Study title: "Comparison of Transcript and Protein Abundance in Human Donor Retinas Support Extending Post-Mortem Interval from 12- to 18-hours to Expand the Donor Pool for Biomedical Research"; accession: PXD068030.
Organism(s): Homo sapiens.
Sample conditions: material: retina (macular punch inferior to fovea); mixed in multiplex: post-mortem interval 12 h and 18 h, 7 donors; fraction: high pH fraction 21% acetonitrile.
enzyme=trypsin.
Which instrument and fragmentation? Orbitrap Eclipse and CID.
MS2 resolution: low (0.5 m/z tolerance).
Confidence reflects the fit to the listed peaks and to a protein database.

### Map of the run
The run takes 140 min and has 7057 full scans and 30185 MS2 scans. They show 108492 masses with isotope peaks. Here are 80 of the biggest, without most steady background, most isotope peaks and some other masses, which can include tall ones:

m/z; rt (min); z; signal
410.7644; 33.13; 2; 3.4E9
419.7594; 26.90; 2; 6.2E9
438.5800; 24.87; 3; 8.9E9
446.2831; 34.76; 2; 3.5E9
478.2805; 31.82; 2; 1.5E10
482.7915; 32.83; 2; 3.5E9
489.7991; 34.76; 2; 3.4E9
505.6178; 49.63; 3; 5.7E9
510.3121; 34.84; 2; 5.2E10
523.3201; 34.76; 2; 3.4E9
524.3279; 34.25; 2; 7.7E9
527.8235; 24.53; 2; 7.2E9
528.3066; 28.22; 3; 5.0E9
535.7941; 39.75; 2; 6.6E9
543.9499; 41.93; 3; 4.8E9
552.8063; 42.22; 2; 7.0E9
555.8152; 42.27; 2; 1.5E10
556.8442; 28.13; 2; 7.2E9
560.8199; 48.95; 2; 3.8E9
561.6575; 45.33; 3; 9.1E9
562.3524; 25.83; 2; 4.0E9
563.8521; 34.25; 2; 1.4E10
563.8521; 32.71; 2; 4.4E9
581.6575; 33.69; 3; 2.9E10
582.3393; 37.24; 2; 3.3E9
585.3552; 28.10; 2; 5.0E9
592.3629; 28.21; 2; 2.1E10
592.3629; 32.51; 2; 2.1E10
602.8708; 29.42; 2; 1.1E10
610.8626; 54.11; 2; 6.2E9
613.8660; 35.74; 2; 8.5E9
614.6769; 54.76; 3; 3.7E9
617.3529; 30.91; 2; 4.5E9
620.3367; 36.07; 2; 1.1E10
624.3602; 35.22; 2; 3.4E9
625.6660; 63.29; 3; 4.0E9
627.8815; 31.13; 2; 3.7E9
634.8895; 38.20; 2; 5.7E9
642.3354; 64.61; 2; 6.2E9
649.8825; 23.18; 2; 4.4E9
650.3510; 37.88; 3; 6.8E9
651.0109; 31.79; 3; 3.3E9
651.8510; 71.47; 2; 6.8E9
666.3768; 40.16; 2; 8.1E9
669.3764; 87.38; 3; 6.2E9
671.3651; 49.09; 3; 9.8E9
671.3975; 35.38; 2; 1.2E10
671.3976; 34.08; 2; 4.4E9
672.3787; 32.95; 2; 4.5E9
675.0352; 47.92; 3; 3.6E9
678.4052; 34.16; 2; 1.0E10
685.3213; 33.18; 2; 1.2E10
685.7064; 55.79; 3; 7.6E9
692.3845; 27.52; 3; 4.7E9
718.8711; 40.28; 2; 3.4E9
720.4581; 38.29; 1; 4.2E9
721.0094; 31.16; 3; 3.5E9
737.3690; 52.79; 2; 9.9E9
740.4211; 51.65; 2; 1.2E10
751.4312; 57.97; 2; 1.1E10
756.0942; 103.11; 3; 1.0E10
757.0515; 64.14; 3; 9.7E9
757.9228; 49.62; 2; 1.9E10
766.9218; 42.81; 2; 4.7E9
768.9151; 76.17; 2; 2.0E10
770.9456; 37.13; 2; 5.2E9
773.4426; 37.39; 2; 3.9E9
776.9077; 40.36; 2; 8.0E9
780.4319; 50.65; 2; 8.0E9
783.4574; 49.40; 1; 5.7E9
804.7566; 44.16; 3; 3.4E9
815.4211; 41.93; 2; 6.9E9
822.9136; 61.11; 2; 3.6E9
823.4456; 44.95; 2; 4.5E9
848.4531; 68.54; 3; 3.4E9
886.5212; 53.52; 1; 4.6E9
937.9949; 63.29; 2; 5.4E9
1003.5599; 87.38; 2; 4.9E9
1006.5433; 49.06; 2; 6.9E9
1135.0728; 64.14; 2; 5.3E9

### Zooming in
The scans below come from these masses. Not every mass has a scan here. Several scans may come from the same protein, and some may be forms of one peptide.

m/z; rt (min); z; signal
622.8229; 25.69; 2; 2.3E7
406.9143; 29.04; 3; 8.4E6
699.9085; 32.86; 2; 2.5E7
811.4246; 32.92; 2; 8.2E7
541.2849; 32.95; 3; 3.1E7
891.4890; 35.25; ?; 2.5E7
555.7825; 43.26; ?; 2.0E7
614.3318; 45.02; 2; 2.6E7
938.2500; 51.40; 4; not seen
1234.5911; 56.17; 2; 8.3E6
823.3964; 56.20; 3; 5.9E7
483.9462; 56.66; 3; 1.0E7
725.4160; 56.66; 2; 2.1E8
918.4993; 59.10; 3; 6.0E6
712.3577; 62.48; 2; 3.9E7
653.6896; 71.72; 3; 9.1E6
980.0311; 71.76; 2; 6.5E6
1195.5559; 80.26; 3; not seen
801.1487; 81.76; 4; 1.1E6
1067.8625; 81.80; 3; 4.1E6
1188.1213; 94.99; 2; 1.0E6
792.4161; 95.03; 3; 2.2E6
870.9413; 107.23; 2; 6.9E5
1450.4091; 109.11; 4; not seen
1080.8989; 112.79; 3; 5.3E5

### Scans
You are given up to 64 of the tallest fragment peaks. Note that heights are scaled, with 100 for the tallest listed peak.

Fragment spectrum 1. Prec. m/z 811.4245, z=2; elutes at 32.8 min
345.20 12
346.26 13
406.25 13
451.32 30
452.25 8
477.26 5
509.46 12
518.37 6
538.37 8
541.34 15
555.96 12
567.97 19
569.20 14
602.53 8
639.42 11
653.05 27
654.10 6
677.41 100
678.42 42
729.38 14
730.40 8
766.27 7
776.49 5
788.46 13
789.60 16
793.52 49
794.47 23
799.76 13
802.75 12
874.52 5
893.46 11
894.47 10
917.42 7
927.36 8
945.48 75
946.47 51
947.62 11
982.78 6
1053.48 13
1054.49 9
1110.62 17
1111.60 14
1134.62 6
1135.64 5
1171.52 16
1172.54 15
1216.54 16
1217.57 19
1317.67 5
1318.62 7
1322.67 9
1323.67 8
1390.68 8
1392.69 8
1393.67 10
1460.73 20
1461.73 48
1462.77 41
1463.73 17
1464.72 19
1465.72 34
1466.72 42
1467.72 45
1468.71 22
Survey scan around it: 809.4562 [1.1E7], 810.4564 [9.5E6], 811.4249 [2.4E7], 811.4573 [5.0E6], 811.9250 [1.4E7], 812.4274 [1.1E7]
Top hit: [TMTpro]-TYC[Carbamidomethyl]SEPEK[TMTpro]
Certainty: 98%
Other possibilities: none found
Identified fragments:
345.20 12 ?
346.26 13 ?
406.25 13 b1+
451.32 30 y1+
452.25 8 y1+ isotope
477.26 5 ?
509.46 12 ?
518.37 6 y6-H2O++
538.37 8 ?
541.34 15 a2+
555.96 12 ?
567.97 19 ?
569.20 14 ?
602.53 8 ?
639.42 11 ?
653.05 27 ?
654.10 6 ?
677.41 100 y3+
678.42 42 y3+ isotope
729.38 14 b3+
730.40 8 b3+ isotope
766.27 7 ?
776.49 5 ?
788.46 13 y4-H2O+
789.60 16 ?
793.52 49 ?
794.47 23 ?
799.76 13 ?
802.75 12 parent-H2O++
874.52 5 ?
893.46 11 y5+
894.47 10 ?
917.42 7 a5+
927.36 8 b5-H2O+
945.48 75 b5+
946.47 51 b5+ isotope
947.62 11 ?
982.78 6 ?
1053.48 13 y6+
1054.49 9 y6+ isotope
1110.62 17 ?
1111.60 14 ?
1134.62 6 ?
1135.64 5 ?
1171.52 16 b7+
1172.54 15 ?
1216.54 16 y7+
1217.57 19 ?
1317.67 5 ?
1318.62 7 ?
1322.67 9 ?
1323.67 8 ?
1390.68 8 ?
1392.69 8 ?
1393.67 10 ?
1460.73 20 ?
1461.73 48 ?
1462.77 41 ?
1463.73 17 ?
1464.72 19 ?
1465.72 34 ?
1466.72 42 ?
1467.72 45 ?
1468.71 22 ?

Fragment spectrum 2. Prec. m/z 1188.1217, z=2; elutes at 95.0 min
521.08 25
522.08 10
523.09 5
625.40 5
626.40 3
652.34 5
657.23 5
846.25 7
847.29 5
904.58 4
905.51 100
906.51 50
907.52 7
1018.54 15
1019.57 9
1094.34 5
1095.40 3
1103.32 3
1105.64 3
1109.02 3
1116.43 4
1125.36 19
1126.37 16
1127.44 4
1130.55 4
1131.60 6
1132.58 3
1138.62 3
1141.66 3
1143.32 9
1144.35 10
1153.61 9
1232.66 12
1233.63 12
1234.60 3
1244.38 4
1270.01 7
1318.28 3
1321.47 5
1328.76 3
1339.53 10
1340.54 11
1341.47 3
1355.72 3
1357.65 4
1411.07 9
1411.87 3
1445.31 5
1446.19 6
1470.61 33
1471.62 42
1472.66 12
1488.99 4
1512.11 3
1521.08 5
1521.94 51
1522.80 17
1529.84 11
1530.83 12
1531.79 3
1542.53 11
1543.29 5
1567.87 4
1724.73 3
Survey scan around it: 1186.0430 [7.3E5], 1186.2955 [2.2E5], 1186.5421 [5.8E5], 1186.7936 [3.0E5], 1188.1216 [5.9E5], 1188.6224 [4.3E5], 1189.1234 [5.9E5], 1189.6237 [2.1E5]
Top hit: [Acetyl]-MEELDGEPTVTLIPGVNSK[TMTpro]
Certainty: 90%
Other possibilities: none found
Identified fragments:
521.08 25 ?
522.08 10 ?
523.09 5 ?
625.40 5 ?
626.40 3 ?
652.34 5 y3+
657.23 5 ?
846.25 7 b7+
847.29 5 ?
904.58 4 ?
905.51 100 y6+
906.51 50 y6+ isotope
907.52 7 ?
1018.54 15 y7+
1019.57 9 y7+ isotope
1094.34 5 ?
1095.40 3 ?
1103.32 3 ?
1105.64 3 ?
1109.02 3 ?
1116.43 4 ?
1125.36 19 b10-H2O+
1126.37 16 b10-H2O+ isotope
1127.44 4 ?
1130.55 4 ?
1131.60 6 y8+
1132.58 3 y8+ isotope
1138.62 3 ?
1141.66 3 ?
1143.32 9 b10+
1144.35 10 ?
1153.61 9 ?
1232.66 12 y9+
1233.63 12 ?
1234.60 3 ?
1244.38 4 b11+
1270.01 7 ?
1318.28 3 ?
1321.47 5 ?
1328.76 3 ?
1339.53 10 b12-H2O+
1340.54 11 b12-NH3+
1341.47 3 b12-NH3+ isotope
1355.72 3 ?
1357.65 4 b12+
1411.07 9 ?
1411.87 3 ?
1445.31 5 ?
1446.19 6 ?
1470.61 33 b13+
1471.62 42 ?
1472.66 12 ?
1488.99 4 ?
1512.11 3 ?
1521.08 5 ?
1521.94 51 ?
1522.80 17 ?
1529.84 11 y12+
1530.83 12 y12+ isotope
1531.79 3 ?
1542.53 11 ?
1543.29 5 ?
1567.87 4 ?
1724.73 3 ?

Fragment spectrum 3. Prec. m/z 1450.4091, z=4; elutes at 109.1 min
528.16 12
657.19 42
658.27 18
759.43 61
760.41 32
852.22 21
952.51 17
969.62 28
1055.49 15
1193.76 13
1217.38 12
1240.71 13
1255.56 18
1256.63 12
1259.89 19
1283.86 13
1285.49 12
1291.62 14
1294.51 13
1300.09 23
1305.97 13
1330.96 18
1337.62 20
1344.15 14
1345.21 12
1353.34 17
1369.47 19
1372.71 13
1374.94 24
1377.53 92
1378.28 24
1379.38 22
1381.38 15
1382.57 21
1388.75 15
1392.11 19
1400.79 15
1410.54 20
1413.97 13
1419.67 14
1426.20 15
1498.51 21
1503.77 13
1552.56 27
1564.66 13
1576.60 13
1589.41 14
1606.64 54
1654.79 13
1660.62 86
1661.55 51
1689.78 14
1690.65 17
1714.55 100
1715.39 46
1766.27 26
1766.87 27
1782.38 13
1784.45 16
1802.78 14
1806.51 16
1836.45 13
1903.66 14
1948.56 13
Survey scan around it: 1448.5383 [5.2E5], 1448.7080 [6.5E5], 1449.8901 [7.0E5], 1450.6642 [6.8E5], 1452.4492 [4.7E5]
Top hit: no confident match

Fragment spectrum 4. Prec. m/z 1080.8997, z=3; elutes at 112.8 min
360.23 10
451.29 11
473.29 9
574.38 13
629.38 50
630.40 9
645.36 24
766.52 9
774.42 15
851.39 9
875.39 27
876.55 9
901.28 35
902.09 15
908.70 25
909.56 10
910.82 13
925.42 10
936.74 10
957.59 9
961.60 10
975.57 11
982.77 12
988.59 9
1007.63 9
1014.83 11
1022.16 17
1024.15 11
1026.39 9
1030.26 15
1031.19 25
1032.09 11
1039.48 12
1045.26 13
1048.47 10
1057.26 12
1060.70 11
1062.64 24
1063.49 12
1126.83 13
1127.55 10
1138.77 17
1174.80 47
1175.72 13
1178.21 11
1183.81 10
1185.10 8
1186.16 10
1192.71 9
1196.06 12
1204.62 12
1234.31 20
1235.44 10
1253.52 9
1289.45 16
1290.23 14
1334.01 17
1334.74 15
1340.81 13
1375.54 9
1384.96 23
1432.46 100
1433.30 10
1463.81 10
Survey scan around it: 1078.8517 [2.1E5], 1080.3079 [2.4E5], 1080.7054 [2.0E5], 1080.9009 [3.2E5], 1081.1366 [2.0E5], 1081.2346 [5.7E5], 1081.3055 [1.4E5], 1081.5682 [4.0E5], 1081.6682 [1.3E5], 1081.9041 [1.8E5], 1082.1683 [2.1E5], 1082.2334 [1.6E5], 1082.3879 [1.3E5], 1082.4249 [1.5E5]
Top hit: [TMTpro]-NPLPPIDLADIEDLSEDTLTEATLQGR
Certainty: 99%
Other possibilities: none found
Identified fragments:
360.23 10 y3+
451.29 11 ?
473.29 9 y4+
574.38 13 y5+
629.38 50 b3+
630.40 9 b3+ isotope
645.36 24 y6+
766.52 9 ?
774.42 15 y7+
851.39 9 ?
875.39 27 y8+
876.55 9 y8+ isotope
901.28 35 ?
902.09 15 ?
908.70 25 ?
909.56 10 ?
910.82 13 ?
925.42 10 ?
936.74 10 ?
957.59 9 ?
961.60 10 ?
975.57 11 ?
982.77 12 ?
988.59 9 y9+
1007.63 9 ?
1014.83 11 ?
1022.16 17 ?
1024.15 11 ?
1026.39 9 ?
1030.26 15 ?
1031.19 25 ?
1032.09 11 ?
1039.48 12 y19++
1045.26 13 ?
1048.47 10 ?
1057.26 12 ?
1060.70 11 ?
1062.64 24 ?
1063.49 12 ?
1126.83 13 ?
1127.55 10 b18++
1138.77 17 ?
1174.80 47 b19-H2O++
1175.72 13 ?
1178.21 11 ?
1183.81 10 b19++
1185.10 8 ?
1186.16 10 ?
1192.71 9 ?
1196.06 12 ?
1204.62 12 y11+
1234.31 20 b20++
1235.44 10 ?
1253.52 9 ?
1289.45 16 ?
1290.23 14 ?
1334.01 17 ?
1334.74 15 ?
1340.81 13 ?
1375.54 9 ?
1384.96 23 b23++
1432.46 100 b24-H2O++
1433.30 10 ?
1463.81 10 b11+

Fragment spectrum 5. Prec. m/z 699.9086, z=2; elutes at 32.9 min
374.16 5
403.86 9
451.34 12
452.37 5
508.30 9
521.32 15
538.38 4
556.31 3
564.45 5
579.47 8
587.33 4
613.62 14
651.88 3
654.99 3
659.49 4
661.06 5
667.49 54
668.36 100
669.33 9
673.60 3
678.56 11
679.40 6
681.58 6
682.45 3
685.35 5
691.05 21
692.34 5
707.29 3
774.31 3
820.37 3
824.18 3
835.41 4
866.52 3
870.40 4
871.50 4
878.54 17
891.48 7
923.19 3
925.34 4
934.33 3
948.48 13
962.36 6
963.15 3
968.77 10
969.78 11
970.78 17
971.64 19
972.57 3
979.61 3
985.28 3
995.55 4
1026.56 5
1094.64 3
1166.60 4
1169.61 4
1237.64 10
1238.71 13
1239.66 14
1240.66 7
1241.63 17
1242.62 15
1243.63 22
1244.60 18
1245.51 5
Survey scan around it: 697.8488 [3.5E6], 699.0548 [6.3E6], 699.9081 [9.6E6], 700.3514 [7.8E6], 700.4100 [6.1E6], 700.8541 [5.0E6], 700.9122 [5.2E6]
Top hit: [TMTpro]-VSAEEAGK[TMTpro]
Certainty: 50%
Other possibilities: something else, 50%
Identified fragments:
374.16 5 ?
403.86 9 ?
451.34 12 y1+
452.37 5 y1+ isotope
508.30 9 y2+
521.32 15 ?
538.38 4 ?
556.31 3 ?
564.45 5 ?
579.47 8 y3+
587.33 4 ?
613.62 14 ?
651.88 3 ?
654.99 3 ?
659.49 4 ?
661.06 5 ?
667.49 54 ?
668.36 100 ?
669.33 9 ?
673.60 3 ?
678.56 11 ?
679.40 6 ?
681.58 6 ?
682.45 3 ?
685.35 5 ?
691.05 21 parent-H2O++
692.34 5 ?
707.29 3 ?
774.31 3 ?
820.37 3 ?
824.18 3 ?
835.41 4 ?
866.52 3 ?
870.40 4 ?
871.50 4 ?
878.54 17 ?
891.48 7 ?
923.19 3 ?
925.34 4 ?
934.33 3 ?
948.48 13 b7+
962.36 6 ?
963.15 3 ?
968.77 10 ?
969.78 11 ?
970.78 17 ?
971.64 19 ?
972.57 3 ?
979.61 3 ?
985.28 3 ?
995.55 4 y7+
1026.56 5 ?
1094.64 3 ?
1166.60 4 ?
1169.61 4 ?
1237.64 10 ?
1238.71 13 ?
1239.66 14 ?
1240.66 7 ?
1241.63 17 ?
1242.62 15 ?
1243.63 22 ?
1244.60 18 ?
1245.51 5 ?

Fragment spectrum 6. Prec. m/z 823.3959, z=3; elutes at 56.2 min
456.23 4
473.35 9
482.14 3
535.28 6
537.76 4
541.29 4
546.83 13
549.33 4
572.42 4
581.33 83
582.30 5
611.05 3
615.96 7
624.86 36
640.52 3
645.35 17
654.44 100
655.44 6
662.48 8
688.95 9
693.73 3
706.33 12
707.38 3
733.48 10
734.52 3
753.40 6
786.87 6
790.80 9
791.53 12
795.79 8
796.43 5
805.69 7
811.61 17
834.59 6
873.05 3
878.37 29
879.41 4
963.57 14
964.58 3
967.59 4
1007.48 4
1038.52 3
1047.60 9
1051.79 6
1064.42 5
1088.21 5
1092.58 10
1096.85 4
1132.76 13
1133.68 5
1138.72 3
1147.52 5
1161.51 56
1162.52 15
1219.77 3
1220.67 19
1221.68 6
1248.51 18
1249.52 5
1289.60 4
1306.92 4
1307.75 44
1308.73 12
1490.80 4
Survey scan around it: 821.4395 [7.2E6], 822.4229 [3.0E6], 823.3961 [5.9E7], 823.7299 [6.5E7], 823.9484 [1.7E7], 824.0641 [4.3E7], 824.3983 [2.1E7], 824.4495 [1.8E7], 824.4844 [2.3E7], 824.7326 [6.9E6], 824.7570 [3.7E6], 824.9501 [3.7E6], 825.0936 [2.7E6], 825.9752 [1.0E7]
Top hit: [TMTpro]-MLLATEEQSPGEGDGNC[Carbamidomethyl]VTR
Certainty: 99%
Other possibilities: none found
Identified fragments:
456.23 4 ?
473.35 9 ?
482.14 3 ?
535.28 6 y4+
537.76 4 ?
541.29 4 ?
546.83 13 b7++
549.33 4 b2+
572.42 4 ?
581.33 83 y11++
582.30 5 ?
611.05 3 ?
615.96 7 ?
624.86 36 y12++
640.52 3 ?
645.35 17 ?
654.44 100 b9++
655.44 6 ?
662.48 8 b3+
688.95 9 y13++
693.73 3 ?
706.33 12 y6+
707.38 3 y6+ isotope
733.48 10 b4+
734.52 3 b4+ isotope
753.40 6 y14++
786.87 6 b12-H2O++
790.80 9 ?
791.53 12 ?
795.79 8 b12++
796.43 5 ?
805.69 7 ?
811.61 17 ?
834.59 6 b5+
873.05 3 b14-H2O++
878.37 29 y8+
879.41 4 y8+ isotope
963.57 14 b6+
964.58 3 b6+ isotope
967.59 4 b16++
1007.48 4 y9+
1038.52 3 b17-H2O++
1047.60 9 b17++
1051.79 6 ?
1064.42 5 y10+
1088.21 5 ?
1092.58 10 b7+
1096.85 4 ?
1132.76 13 ?
1133.68 5 ?
1138.72 3 ?
1147.52 5 b19++
1161.51 56 y11+
1162.52 15 y11+ isotope
1219.77 3 ?
1220.67 19 b8+
1221.68 6 b8+ isotope
1248.51 18 y12+
1249.52 5 y12+ isotope
1289.60 4 b9-H2O+
1306.92 4 ?
1307.75 44 b9+
1308.73 12 b9+ isotope
1490.80 4 ?

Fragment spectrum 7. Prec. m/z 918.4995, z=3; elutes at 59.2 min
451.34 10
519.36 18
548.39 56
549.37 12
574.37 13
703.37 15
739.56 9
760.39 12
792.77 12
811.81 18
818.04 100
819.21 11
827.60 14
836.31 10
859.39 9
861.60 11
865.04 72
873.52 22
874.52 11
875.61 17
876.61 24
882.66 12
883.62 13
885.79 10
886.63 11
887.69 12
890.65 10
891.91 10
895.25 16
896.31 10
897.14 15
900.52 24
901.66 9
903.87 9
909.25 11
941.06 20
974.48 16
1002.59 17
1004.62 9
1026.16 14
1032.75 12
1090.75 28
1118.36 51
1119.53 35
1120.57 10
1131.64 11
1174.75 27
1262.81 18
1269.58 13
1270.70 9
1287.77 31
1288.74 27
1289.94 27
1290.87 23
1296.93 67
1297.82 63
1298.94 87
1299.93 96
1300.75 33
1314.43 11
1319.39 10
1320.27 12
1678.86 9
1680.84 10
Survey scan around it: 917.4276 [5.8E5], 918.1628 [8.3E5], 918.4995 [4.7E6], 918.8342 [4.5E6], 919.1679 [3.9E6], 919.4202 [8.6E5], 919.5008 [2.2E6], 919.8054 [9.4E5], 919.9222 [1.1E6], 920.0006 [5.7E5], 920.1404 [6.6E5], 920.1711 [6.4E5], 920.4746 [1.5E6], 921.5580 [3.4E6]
Top hit: [TMTpro]-TLPSATEDAK[TMTpro]EEGLEAQISR
Certainty: 99%
Other possibilities: none found
Identified fragments:
451.34 10 ?
519.36 18 b2+
548.39 56 ?
549.37 12 ?
574.37 13 y5+
703.37 15 y6+
739.56 9 ?
760.39 12 ?
792.77 12 ?
811.81 18 ?
818.04 100 y12++
819.21 11 ?
827.60 14 ?
836.31 10 ?
859.39 9 ?
861.60 11 ?
865.04 72 ?
873.52 22 y8+
874.52 11 y8+ isotope
875.61 17 y13++ or b6+
876.61 24 b11++
882.66 12 ?
883.62 13 ?
885.79 10 ?
886.63 11 ?
887.69 12 ?
890.65 10 ?
891.91 10 ?
895.25 16 ?
896.31 10 ?
897.14 15 ?
900.52 24 ?
901.66 9 ?
903.87 9 ?
909.25 11 ?
941.06 20 b12++
974.48 16 ?
1002.59 17 y9+
1004.62 9 b7+
1026.16 14 y16++ or b14++
1032.75 12 ?
1090.75 28 b15++
1118.36 51 y18++
1119.53 35 ?
1120.57 10 ?
1131.64 11 y10+
1174.75 27 y19++
1262.81 18 ?
1269.58 13 ?
1270.70 9 ?
1287.77 31 ?
1288.74 27 ?
1289.94 27 ?
1290.87 23 ?
1296.93 67 ?
1297.82 63 ?
1298.94 87 ?
1299.93 96 ?
1300.75 33 ?
1314.43 11 ?
1319.39 10 ?
1320.27 12 ?
1678.86 9 ?
1680.84 10 ?

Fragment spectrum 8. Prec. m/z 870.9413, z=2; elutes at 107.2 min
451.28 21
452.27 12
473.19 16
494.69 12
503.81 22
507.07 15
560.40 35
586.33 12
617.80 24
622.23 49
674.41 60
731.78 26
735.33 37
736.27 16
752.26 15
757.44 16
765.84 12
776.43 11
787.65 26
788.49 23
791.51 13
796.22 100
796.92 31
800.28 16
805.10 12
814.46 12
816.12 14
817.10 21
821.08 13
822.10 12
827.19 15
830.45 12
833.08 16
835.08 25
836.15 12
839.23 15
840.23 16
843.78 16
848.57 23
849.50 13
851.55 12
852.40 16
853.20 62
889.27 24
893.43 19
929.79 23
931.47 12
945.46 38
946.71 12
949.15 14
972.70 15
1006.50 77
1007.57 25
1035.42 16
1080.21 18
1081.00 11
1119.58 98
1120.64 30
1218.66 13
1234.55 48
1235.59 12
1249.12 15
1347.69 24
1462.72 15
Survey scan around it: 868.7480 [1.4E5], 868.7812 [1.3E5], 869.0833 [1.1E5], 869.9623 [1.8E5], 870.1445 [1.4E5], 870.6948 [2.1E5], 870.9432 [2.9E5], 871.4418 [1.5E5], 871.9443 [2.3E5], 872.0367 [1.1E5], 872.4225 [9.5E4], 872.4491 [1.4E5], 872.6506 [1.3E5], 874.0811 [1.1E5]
Top hit: [TMTpro]-MLDQTLLDLN[Deamidated]EM
Certainty: 99%
Other possibilities: none found
Identified fragments:
451.28 21 ?
452.27 12 ?
473.19 16 ?
494.69 12 ?
503.81 22 ?
507.07 15 y4+
560.40 35 ?
586.33 12 ?
617.80 24 ?
622.23 49 y5+
674.41 60 ?
731.78 26 ?
735.33 37 y6+
736.27 16 y6+ isotope
752.26 15 ?
757.44 16 ?
765.84 12 ?
776.43 11 ?
787.65 26 ?
788.49 23 ?
791.51 13 ?
796.22 100 ?
796.92 31 ?
800.28 16 ?
805.10 12 ?
814.46 12 ?
816.12 14 ?
817.10 21 ?
821.08 13 ?
822.10 12 ?
827.19 15 ?
830.45 12 ?
833.08 16 ?
835.08 25 ?
836.15 12 ?
839.23 15 ?
840.23 16 ?
843.78 16 ?
848.57 23 ?
849.50 13 ?
851.55 12 ?
852.40 16 ?
853.20 62 ?
889.27 24 ?
893.43 19 b5+
929.79 23 ?
931.47 12 ?
945.46 38 ?
946.71 12 ?
949.15 14 ?
972.70 15 ?
1006.50 77 b6+
1007.57 25 b6+ isotope
1035.42 16 ?
1080.21 18 ?
1081.00 11 ?
1119.58 98 b7+
1120.64 30 b7+ isotope
1218.66 13 ?
1234.55 48 b8+
1235.59 12 b8+ isotope
1249.12 15 ?
1347.69 24 b9+
1462.72 15 b10+

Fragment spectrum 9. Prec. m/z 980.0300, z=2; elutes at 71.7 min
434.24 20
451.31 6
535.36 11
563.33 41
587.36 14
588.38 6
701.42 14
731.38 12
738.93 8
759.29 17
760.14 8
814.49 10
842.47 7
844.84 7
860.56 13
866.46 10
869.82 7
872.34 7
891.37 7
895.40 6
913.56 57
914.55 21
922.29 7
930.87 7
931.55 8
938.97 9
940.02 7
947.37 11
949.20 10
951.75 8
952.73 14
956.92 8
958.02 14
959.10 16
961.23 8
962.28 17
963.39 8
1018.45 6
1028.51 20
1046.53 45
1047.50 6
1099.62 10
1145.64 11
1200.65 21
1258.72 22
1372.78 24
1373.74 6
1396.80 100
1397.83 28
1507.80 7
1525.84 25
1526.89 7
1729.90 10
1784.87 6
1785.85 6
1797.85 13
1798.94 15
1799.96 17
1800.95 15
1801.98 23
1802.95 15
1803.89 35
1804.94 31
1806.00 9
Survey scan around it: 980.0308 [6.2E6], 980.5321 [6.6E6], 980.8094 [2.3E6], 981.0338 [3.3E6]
Top hit: [TMTpro]-EEPVTADVINPMALR
Certainty: 99%
Other possibilities: none found
Identified fragments:
434.24 20 b1+
451.31 6 ?
535.36 11 a2+
563.33 41 b2+
587.36 14 y5+
588.38 6 y5+ isotope
701.42 14 y6+
731.38 12 a4+
738.93 8 ?
759.29 17 ?
760.14 8 ?
814.49 10 y7+
842.47 7 b5-H2O+
844.84 7 ?
860.56 13 b5+
866.46 10 ?
869.82 7 ?
872.34 7 ?
891.37 7 ?
895.40 6 ?
913.56 57 y8+
914.55 21 y8+ isotope
922.29 7 ?
930.87 7 ?
931.55 8 b6+
938.97 9 ?
940.02 7 ?
947.37 11 ?
949.20 10 ?
951.75 8 ?
952.73 14 ?
956.92 8 ?
958.02 14 ?
959.10 16 ?
961.23 8 ?
962.28 17 ?
963.39 8 ?
1018.45 6 ?
1028.51 20 y9+ or b7-H2O+
1046.53 45 b7+
1047.50 6 b7+ isotope
1099.62 10 y10+
1145.64 11 b8+
1200.65 21 y11+
1258.72 22 b9+
1372.78 24 b10+
1373.74 6 b10+ isotope
1396.80 100 y13+
1397.83 28 y13+ isotope
1507.80 7 y14-H2O+
1525.84 25 y14+
1526.89 7 y14+ isotope
1729.90 10 ?
1784.87 6 b14+
1785.85 6 b14+ isotope
1797.85 13 ?
1798.94 15 ?
1799.96 17 ?
1800.95 15 ?
1801.98 23 ?
1802.95 15 ?
1803.89 35 ?
1804.94 31 ?
1806.00 9 ?

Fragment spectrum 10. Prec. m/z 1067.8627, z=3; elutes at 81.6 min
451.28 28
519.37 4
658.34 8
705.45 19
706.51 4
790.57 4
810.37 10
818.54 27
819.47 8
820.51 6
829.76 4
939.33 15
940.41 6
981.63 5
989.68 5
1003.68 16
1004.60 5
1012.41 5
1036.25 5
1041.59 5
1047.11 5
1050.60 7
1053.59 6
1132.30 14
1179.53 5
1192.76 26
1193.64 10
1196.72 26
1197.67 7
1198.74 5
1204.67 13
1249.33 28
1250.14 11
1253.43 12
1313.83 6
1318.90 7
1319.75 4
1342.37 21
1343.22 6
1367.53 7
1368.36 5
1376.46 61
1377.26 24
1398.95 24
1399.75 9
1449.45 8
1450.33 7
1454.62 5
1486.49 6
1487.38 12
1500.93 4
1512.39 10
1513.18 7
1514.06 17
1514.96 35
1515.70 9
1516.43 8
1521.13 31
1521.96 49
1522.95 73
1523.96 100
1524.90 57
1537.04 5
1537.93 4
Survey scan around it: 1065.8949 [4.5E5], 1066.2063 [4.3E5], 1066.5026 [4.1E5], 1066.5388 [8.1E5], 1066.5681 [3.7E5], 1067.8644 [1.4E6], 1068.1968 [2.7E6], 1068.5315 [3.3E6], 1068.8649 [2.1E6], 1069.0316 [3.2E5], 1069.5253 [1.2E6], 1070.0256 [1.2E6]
Top hit: [TMTpro]-TLGEIPTYGLAGNREEQEELMDFER
Certainty: 99%
Other possibilities: none found
Identified fragments:
451.28 28 y3+
519.37 4 b2+
658.34 8 ?
705.45 19 b4+
706.51 4 b4+ isotope
790.57 4 a5+
810.37 10 y6+
818.54 27 b5+
819.47 8 b5+ isotope
820.51 6 ?
829.76 4 ?
939.33 15 b15++ or y7+
940.41 6 ?
981.63 5 ?
989.68 5 ?
1003.68 16 b16++
1004.60 5 ?
1012.41 5 ?
1036.25 5 ?
1041.59 5 ?
1047.11 5 ?
1050.60 7 ?
1053.59 6 ?
1132.30 14 b18++
1179.53 5 y9-NH3+
1192.76 26 y20++
1193.64 10 ?
1196.72 26 b19++
1197.67 7 ?
1198.74 5 ?
1204.67 13 ?
1249.33 28 y21++
1250.14 11 ?
1253.43 12 b20++
1313.83 6 y22++
1318.90 7 b21++
1319.75 4 ?
1342.37 21 y23++
1343.22 6 ?
1367.53 7 ?
1368.36 5 ?
1376.46 61 b22++
1377.26 24 ?
1398.95 24 y24++
1399.75 9 ?
1449.45 8 ?
1450.33 7 ?
1454.62 5 y11+
1486.49 6 ?
1487.38 12 ?
1500.93 4 ?
1512.39 10 ?
1513.18 7 ?
1514.06 17 b24++
1514.96 35 ?
1515.70 9 ?
1516.43 8 ?
1521.13 31 ?
1521.96 49 ?
1522.95 73 ?
1523.96 100 ?
1524.90 57 ?
1537.04 5 ?
1537.93 4 ?

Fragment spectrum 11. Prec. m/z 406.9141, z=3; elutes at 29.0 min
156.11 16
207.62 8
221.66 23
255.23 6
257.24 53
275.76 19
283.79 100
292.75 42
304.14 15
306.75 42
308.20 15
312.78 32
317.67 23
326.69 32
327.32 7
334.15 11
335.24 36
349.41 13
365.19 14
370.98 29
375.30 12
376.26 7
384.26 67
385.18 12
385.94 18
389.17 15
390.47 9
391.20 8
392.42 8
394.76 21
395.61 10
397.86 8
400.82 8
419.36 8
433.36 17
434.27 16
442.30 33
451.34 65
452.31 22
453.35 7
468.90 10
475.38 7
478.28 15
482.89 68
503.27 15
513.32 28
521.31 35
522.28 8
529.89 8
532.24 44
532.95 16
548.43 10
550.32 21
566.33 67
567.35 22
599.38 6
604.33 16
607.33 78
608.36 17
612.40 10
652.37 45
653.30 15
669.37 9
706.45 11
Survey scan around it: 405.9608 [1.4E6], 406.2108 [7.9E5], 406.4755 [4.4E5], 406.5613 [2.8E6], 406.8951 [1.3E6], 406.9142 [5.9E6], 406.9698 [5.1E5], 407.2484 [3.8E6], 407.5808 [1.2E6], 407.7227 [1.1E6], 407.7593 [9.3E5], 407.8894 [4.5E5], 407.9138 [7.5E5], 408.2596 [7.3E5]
Top hit: [TMTpro]-HAVGPVVVH
Certainty: 99%
Other possibilities: none found
Identified fragments:
156.11 16 y1+
207.62 8 ?
221.66 23 b1++
255.23 6 y2+
257.24 53 b2++
275.76 19 y5++
283.79 100 ?
292.75 42 ?
304.14 15 y6++
306.75 42 b3++
308.20 15 ?
312.78 32 ?
317.67 23 ?
326.69 32 ?
327.32 7 ?
334.15 11 ?
335.24 36 b4++
349.41 13 ?
365.19 14 ?
370.98 29 ?
375.30 12 ?
376.26 7 ?
384.26 67 ?
385.18 12 ?
385.94 18 ?
389.17 15 y8++
390.47 9 ?
391.20 8 ?
392.42 8 ?
394.76 21 ?
395.61 10 ?
397.86 8 ?
400.82 8 ?
419.36 8 ?
433.36 17 b6++
434.27 16 ?
442.30 33 b1+
451.34 65 ?
452.31 22 ?
453.35 7 ?
468.90 10 ?
475.38 7 ?
478.28 15 ?
482.89 68 b7++
503.27 15 ?
513.32 28 b2+
521.31 35 ?
522.28 8 ?
529.89 8 ?
532.24 44 b8++
532.95 16 ?
548.43 10 ?
550.32 21 y5+
566.33 67 ?
567.35 22 ?
599.38 6 ?
604.33 16 ?
607.33 78 y6+
608.36 17 y6+ isotope
612.40 10 b3+
652.37 45 ?
653.30 15 ?
669.37 9 b4+
706.45 11 y7+

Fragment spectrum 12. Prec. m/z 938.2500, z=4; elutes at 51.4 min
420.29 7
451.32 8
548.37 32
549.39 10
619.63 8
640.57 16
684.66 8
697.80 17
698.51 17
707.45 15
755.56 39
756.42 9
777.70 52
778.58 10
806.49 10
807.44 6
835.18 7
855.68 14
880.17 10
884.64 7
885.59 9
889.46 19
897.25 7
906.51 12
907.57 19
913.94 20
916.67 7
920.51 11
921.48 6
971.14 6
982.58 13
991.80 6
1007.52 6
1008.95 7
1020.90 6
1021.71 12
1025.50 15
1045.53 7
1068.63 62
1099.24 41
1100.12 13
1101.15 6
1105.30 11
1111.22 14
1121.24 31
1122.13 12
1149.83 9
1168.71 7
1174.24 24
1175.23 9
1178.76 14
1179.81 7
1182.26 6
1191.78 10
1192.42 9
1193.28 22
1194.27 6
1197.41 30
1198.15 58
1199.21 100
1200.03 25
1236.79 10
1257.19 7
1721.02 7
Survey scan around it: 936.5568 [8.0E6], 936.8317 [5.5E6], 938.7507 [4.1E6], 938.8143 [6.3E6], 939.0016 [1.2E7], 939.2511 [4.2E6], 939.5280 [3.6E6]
Top hit: [TMTpro]-DQALK[TMTpro]DDDAETGLTDGEEK[TMTpro]EEPK[TMTpro]
Certainty: 99%
Other possibilities: none found
Identified fragments:
420.29 7 b1+
451.32 8 y1+
548.37 32 y2+ or b2+
549.39 10 ?
619.63 8 ?
640.57 16 b6++
684.66 8 y6++
697.80 17 b7++
698.51 17 ?
707.45 15 ?
755.56 39 b8++
756.42 9 ?
777.70 52 y8++
778.58 10 ?
806.49 10 y4+
807.44 6 y4+ isotope
835.18 7 y9++
855.68 14 b10++
880.17 10 ?
884.64 7 ?
885.59 9 y10++
889.46 19 ?
897.25 7 ?
906.51 12 ?
907.57 19 ?
913.94 20 ?
916.67 7 ?
920.51 11 ?
921.48 6 ?
971.14 6 ?
982.58 13 ?
991.80 6 ?
1007.52 6 ?
1008.95 7 ?
1020.90 6 y13++
1021.71 12 ?
1025.50 15 b20+++
1045.53 7 ?
1068.63 62 y21+++ or b21+++
1099.24 41 b15++
1100.12 13 ?
1101.15 6 ?
1105.30 11 ?
1111.22 14 y22+++
1121.24 31 y15++
1122.13 12 ?
1149.83 9 ?
1168.71 7 ?
1174.24 24 ?
1175.23 9 ?
1178.76 14 y16++
1179.81 7 ?
1182.26 6 ?
1191.78 10 ?
1192.42 9 b17++
1193.28 22 ?
1194.27 6 ?
1197.41 30 ?
1198.15 58 ?
1199.21 100 ?
1200.03 25 ?
1236.79 10 ?
1257.19 7 ?
1721.02 7 ?

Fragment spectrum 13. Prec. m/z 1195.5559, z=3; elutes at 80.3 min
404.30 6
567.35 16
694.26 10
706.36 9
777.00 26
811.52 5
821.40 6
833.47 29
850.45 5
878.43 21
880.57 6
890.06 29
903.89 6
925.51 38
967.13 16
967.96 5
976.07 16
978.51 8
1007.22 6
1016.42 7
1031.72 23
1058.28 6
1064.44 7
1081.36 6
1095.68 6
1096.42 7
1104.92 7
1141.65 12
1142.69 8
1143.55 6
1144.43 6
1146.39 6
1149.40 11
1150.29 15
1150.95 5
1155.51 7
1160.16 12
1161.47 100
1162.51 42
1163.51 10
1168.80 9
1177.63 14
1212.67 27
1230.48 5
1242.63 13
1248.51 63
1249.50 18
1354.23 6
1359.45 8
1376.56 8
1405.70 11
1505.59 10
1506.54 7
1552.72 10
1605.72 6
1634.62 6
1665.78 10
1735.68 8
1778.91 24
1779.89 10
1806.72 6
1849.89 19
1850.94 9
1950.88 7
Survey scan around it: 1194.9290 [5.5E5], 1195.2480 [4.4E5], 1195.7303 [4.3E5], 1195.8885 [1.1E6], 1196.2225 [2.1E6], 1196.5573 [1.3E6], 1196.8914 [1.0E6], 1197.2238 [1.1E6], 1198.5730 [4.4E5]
Relative to scan 6, the neutral mass is about 1116.48 Da heavier. Shared peaks include scan 6's y6+, y8+, y10+, y11+ and y12+. Shifted by that mass, divided by the ion's charge: that scan's b2+ to 1665.78 (b11+ here), b3+ to 1778.91 (b12+ here), b4+ to 1849.89 (b13+ here), b5+ to 1950.88 (b14+ here), b7++ to 1104.92 (b16++ here).
Top hit: [TMTpro]-VYPGEQYTYM[Oxidation]LLATEEQSPGEGDGNC[Carbamidomethyl]VTR
Certainty: 99%
Other possibilities: none found
Identified fragments:
404.30 6 b1+
567.35 16 b2+
694.26 10 ?
706.36 9 y6+
777.00 26 b10++
811.52 5 ?
821.40 6 y7+
833.47 29 b11++ or b5-NH3+
850.45 5 b5+
878.43 21 y8+
880.57 6 ?
890.06 29 b12++
903.89 6 y17++
925.51 38 b13++
967.13 16 b14-H2O++
967.96 5 ?
976.07 16 b14++
978.51 8 b6+
1007.22 6 ?
1016.42 7 ?
1031.72 23 b15-H2O++
1058.28 6 ?
1064.44 7 y10+
1081.36 6 ?
1095.68 6 ?
1096.42 7 ?
1104.92 7 b16++
1141.65 12 b7+
1142.69 8 b7+ isotope
1143.55 6 ?
1144.43 6 ?
1146.39 6 ?
1149.40 11 ?
1150.29 15 ?
1150.95 5 ?
1155.51 7 ?
1160.16 12 b17-H2O++
1161.47 100 y11+
1162.51 42 y11+ isotope
1163.51 10 ?
1168.80 9 ?
1177.63 14 ?
1212.67 27 b18++
1230.48 5 y12-H2O+
1242.63 13 b8+
1248.51 63 y12+
1249.50 18 y12+ isotope
1354.23 6 b21++
1359.45 8 ?
1376.56 8 y13+
1405.70 11 b9+
1505.59 10 y14+
1506.54 7 y14+ isotope
1552.72 10 b10+
1605.72 6 b26++
1634.62 6 y15+
1665.78 10 b11+
1735.68 8 y16+
1778.91 24 b12+
1779.89 10 b12+ isotope
1806.72 6 y17+
1849.89 19 b13+
1850.94 9 b13+ isotope
1950.88 7 b14+

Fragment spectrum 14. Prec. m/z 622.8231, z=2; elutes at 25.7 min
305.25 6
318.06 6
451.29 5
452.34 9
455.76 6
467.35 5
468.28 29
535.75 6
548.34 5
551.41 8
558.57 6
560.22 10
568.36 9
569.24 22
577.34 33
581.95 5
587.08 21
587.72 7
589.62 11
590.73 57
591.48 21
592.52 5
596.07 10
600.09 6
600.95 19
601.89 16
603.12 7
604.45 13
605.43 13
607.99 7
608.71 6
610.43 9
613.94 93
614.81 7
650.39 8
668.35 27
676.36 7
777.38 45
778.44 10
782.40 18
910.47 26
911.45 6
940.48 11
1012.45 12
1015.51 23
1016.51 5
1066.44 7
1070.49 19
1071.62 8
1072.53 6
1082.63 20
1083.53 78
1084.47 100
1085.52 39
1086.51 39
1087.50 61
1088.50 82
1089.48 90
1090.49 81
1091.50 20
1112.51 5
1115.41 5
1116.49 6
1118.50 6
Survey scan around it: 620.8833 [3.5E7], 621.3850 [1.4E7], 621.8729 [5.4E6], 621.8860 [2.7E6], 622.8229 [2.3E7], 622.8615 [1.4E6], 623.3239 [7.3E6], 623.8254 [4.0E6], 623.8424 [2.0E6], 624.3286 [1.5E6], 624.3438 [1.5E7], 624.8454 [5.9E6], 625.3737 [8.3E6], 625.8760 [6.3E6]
Top hit: [TMTpro]-YTVNQC[Carbamidomethyl]R
Certainty: 99%
Other possibilities: none found
Identified fragments:
305.25 6 ?
318.06 6 y2-NH3+
451.29 5 ?
452.34 9 ?
455.76 6 ?
467.35 5 ?
468.28 29 b1+
535.75 6 ?
548.34 5 ?
551.41 8 b2-H2O+
558.57 6 ?
560.22 10 y4-NH3+
568.36 9 ?
569.24 22 b2+
577.34 33 y4+
581.95 5 ?
587.08 21 ?
587.72 7 ?
589.62 11 ?
590.73 57 ?
591.48 21 ?
592.52 5 ?
596.07 10 ?
600.09 6 ?
600.95 19 ?
601.89 16 ?
603.12 7 ?
604.45 13 ?
605.43 13 ?
607.99 7 ?
608.71 6 ?
610.43 9 ?
613.94 93 parent-H2O++
614.81 7 ?
650.39 8 b3-H2O+
668.35 27 b3+
676.36 7 y5+
777.38 45 y6+
778.44 10 y6+ isotope
782.40 18 b4+
910.47 26 b5+
911.45 6 b5+ isotope
940.48 11 ?
1012.45 12 ?
1015.51 23 ?
1016.51 5 ?
1066.44 7 ?
1070.49 19 b6+
1071.62 8 b6+ isotope
1072.53 6 ?
1082.63 20 ?
1083.53 78 ?
1084.47 100 ?
1085.52 39 ?
1086.51 39 ?
1087.50 61 ?
1088.50 82 ?
1089.48 90 ?
1090.49 81 ?
1091.50 20 ?
1112.51 5 ?
1115.41 5 ?
1116.49 6 ?
1118.50 6 ?

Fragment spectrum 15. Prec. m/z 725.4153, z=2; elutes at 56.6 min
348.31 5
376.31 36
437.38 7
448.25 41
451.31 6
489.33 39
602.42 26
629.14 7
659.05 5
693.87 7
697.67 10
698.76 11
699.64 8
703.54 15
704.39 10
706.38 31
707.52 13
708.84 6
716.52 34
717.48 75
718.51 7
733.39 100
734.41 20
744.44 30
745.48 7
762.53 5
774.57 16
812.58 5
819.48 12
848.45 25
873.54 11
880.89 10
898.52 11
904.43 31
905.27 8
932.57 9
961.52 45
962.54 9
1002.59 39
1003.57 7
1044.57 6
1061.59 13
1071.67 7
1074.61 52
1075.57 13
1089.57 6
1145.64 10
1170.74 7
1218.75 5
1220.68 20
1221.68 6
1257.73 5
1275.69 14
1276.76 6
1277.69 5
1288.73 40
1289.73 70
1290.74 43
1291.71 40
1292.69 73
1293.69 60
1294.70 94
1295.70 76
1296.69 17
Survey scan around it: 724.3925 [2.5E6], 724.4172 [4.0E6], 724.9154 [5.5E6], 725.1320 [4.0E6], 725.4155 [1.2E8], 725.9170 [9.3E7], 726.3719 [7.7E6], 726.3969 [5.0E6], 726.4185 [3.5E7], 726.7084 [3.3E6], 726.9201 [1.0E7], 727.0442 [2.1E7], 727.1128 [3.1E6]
Top hit: [TMTpro]-AIIDGVESVSR
Certainty: 99%
Other possibilities: none found
Identified fragments:
348.31 5 a1+
376.31 36 b1+
437.38 7 ?
448.25 41 y4+
451.31 6 ?
489.33 39 b2+
602.42 26 b3+
629.14 7 ?
659.05 5 ?
693.87 7 ?
697.67 10 ?
698.76 11 ?
699.64 8 ?
703.54 15 ?
704.39 10 ?
706.38 31 ?
707.52 13 ?
708.84 6 ?
716.52 34 parent-H2O++
717.48 75 b4+
718.51 7 b4+ isotope
733.39 100 y7+
734.41 20 y7+ isotope
744.44 30 ?
745.48 7 ?
762.53 5 ?
774.57 16 b5+
812.58 5 ?
819.48 12 ?
848.45 25 y8+
873.54 11 b6+
880.89 10 ?
898.52 11 ?
904.43 31 ?
905.27 8 ?
932.57 9 ?
961.52 45 y9+
962.54 9 y9+ isotope
1002.59 39 b7+
1003.57 7 b7+ isotope
1044.57 6 ?
1061.59 13 a8+
1071.67 7 b8-H2O+
1074.61 52 y10+
1075.57 13 y10+ isotope
1089.57 6 b8+
1145.64 10 ?
1170.74 7 b9-H2O+
1218.75 5 ?
1220.68 20 ?
1221.68 6 ?
1257.73 5 b10-H2O+
1275.69 14 b10+
1276.76 6 b10+ isotope
1277.69 5 ?
1288.73 40 ?
1289.73 70 ?
1290.74 43 ?
1291.71 40 ?
1292.69 73 ?
1293.69 60 ?
1294.70 94 ?
1295.70 76 ?
1296.69 17 ?

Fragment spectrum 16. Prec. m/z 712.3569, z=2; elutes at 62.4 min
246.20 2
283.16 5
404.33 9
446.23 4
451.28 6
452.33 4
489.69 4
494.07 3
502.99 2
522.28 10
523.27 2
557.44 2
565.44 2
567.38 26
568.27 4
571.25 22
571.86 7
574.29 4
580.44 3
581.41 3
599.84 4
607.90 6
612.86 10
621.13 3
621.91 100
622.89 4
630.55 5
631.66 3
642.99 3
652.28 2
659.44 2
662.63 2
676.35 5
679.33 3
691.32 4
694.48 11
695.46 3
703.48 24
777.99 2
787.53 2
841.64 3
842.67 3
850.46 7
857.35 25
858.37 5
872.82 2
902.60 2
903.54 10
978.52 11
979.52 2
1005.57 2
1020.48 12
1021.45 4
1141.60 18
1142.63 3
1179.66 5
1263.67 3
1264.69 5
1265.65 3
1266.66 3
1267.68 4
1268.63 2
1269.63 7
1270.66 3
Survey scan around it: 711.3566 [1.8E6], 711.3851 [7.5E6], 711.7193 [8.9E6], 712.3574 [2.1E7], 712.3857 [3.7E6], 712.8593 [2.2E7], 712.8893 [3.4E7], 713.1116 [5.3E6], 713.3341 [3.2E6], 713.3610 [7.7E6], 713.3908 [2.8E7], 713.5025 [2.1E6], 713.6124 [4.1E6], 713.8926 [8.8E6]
Compared with scan 13, the neutral mass is about 2160.95 Da lighter. Recurring here: that scan's b1+, b2+, b5+, b6+ and b7+.
Top hit: [TMTpro]-VYPGEQYTY
Certainty: 99%
Other possibilities: none found
Identified fragments:
246.20 2 ?
283.16 5 y2+
404.33 9 b1+
446.23 4 y3+
451.28 6 ?
452.33 4 ?
489.69 4 ?
494.07 3 ?
502.99 2 ?
522.28 10 ?
523.27 2 ?
557.44 2 ?
565.44 2 ?
567.38 26 b2+
568.27 4 b2+ isotope
571.25 22 ?
571.86 7 ?
574.29 4 y4+
580.44 3 ?
581.41 3 ?
599.84 4 ?
607.90 6 ?
612.86 10 ?
621.13 3 ?
621.91 100 ?
622.89 4 ?
630.55 5 ?
631.66 3 ?
642.99 3 ?
652.28 2 ?
659.44 2 ?
662.63 2 ?
676.35 5 ?
679.33 3 ?
691.32 4 ?
694.48 11 ?
695.46 3 ?
703.48 24 ?
777.99 2 ?
787.53 2 ?
841.64 3 ?
842.67 3 ?
850.46 7 b5+
857.35 25 y7+
858.37 5 y7+ isotope
872.82 2 ?
902.60 2 ?
903.54 10 ?
978.52 11 b6+
979.52 2 b6+ isotope
1005.57 2 ?
1020.48 12 y8+
1021.45 4 y8+ isotope
1141.60 18 b7+
1142.63 3 b7+ isotope
1179.66 5 ?
1263.67 3 ?
1264.69 5 ?
1265.65 3 ?
1266.66 3 ?
1267.68 4 ?
1268.63 2 ?
1269.63 7 ?
1270.66 3 ?

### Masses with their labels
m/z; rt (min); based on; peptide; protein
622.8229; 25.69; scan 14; [TMTpro]-YTVNQC[Carbamidomethyl]R; CP
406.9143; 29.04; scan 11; [TMTpro]-HAVGPVVVH; PTPRZ1
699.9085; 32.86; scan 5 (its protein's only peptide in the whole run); [TMTpro]-VSAEEAGK[TMTpro] (uncertain); URB1, if the peptide is right (rests on one peptide)
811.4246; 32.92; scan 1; [TMTpro]-TYC[Carbamidomethyl]SEPEK[TMTpro]; CP
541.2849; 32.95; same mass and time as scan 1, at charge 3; [TMTpro]-TYC[Carbamidomethyl]SEPEK[TMTpro]; CP
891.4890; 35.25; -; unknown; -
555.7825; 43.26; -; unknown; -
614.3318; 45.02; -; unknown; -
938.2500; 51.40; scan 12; [TMTpro]-DQALK[TMTpro]DDDAETGLTDGEEK[TMTpro]EEPK[TMTpro]; SYT1
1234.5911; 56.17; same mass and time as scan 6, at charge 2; [TMTpro]-MLLATEEQSPGEGDGNC[Carbamidomethyl]VTR; CP
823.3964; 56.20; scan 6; [TMTpro]-MLLATEEQSPGEGDGNC[Carbamidomethyl]VTR; CP
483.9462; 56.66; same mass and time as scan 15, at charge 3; [TMTpro]-AIIDGVESVSR; PTPRZ1
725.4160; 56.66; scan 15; [TMTpro]-AIIDGVESVSR; PTPRZ1
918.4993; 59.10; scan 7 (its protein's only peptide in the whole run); [TMTpro]-TLPSATEDAK[TMTpro]EEGLEAQISR; NECAB2 (rests on one peptide)
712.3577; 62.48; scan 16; [TMTpro]-VYPGEQYTY; CP
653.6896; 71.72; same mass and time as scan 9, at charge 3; [TMTpro]-EEPVTADVINPMALR; SART1
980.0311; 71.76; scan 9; [TMTpro]-EEPVTADVINPMALR; SART1
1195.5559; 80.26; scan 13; [TMTpro]-VYPGEQYTYM[Oxidation]LLATEEQSPGEGDGNC[Carbamidomethyl]VTR; CP
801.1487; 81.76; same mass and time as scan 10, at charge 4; [TMTpro]-TLGEIPTYGLAGNREEQEELMDFER; SART1
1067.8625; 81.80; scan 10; [TMTpro]-TLGEIPTYGLAGNREEQEELMDFER; SART1
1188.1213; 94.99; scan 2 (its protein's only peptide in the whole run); [Acetyl]-MEELDGEPTVTLIPGVNSK[TMTpro]; NUP85 (rests on one peptide)
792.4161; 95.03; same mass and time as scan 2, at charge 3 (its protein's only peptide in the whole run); [Acetyl]-MEELDGEPTVTLIPGVNSK[TMTpro]; NUP85 (rests on one peptide)
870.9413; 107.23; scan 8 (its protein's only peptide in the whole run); [TMTpro]-MLDQTLLDLN[Deamidated]EM; TPM3 (rests on one peptide)
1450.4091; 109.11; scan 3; unknown; -
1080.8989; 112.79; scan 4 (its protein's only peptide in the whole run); [TMTpro]-NPLPPIDLADIEDLSEDTLTEATLQGR; C9orf40 (rests on one peptide)

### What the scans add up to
- Scans 1, 6, 13, 14 and 16: 5 peptides of Ceruloplasmin (CP, P00450). These scans cover residues 149-177, 238-245 and 713-719 of its 1065 residues.
- Scans 9 and 10: 2 peptides of U4/U6.U5 tri-snRNP-associated protein 1 (SART1, O43290). These scans cover residues 148-162 and 562-586 of its 800 residues.
- Scans 11 and 15: 2 peptides of Receptor-type tyrosine-protein phosphatase zeta (PTPRZ1, P23471). These scans cover residues 195-205 and 1924-1932 of its 2315 residues.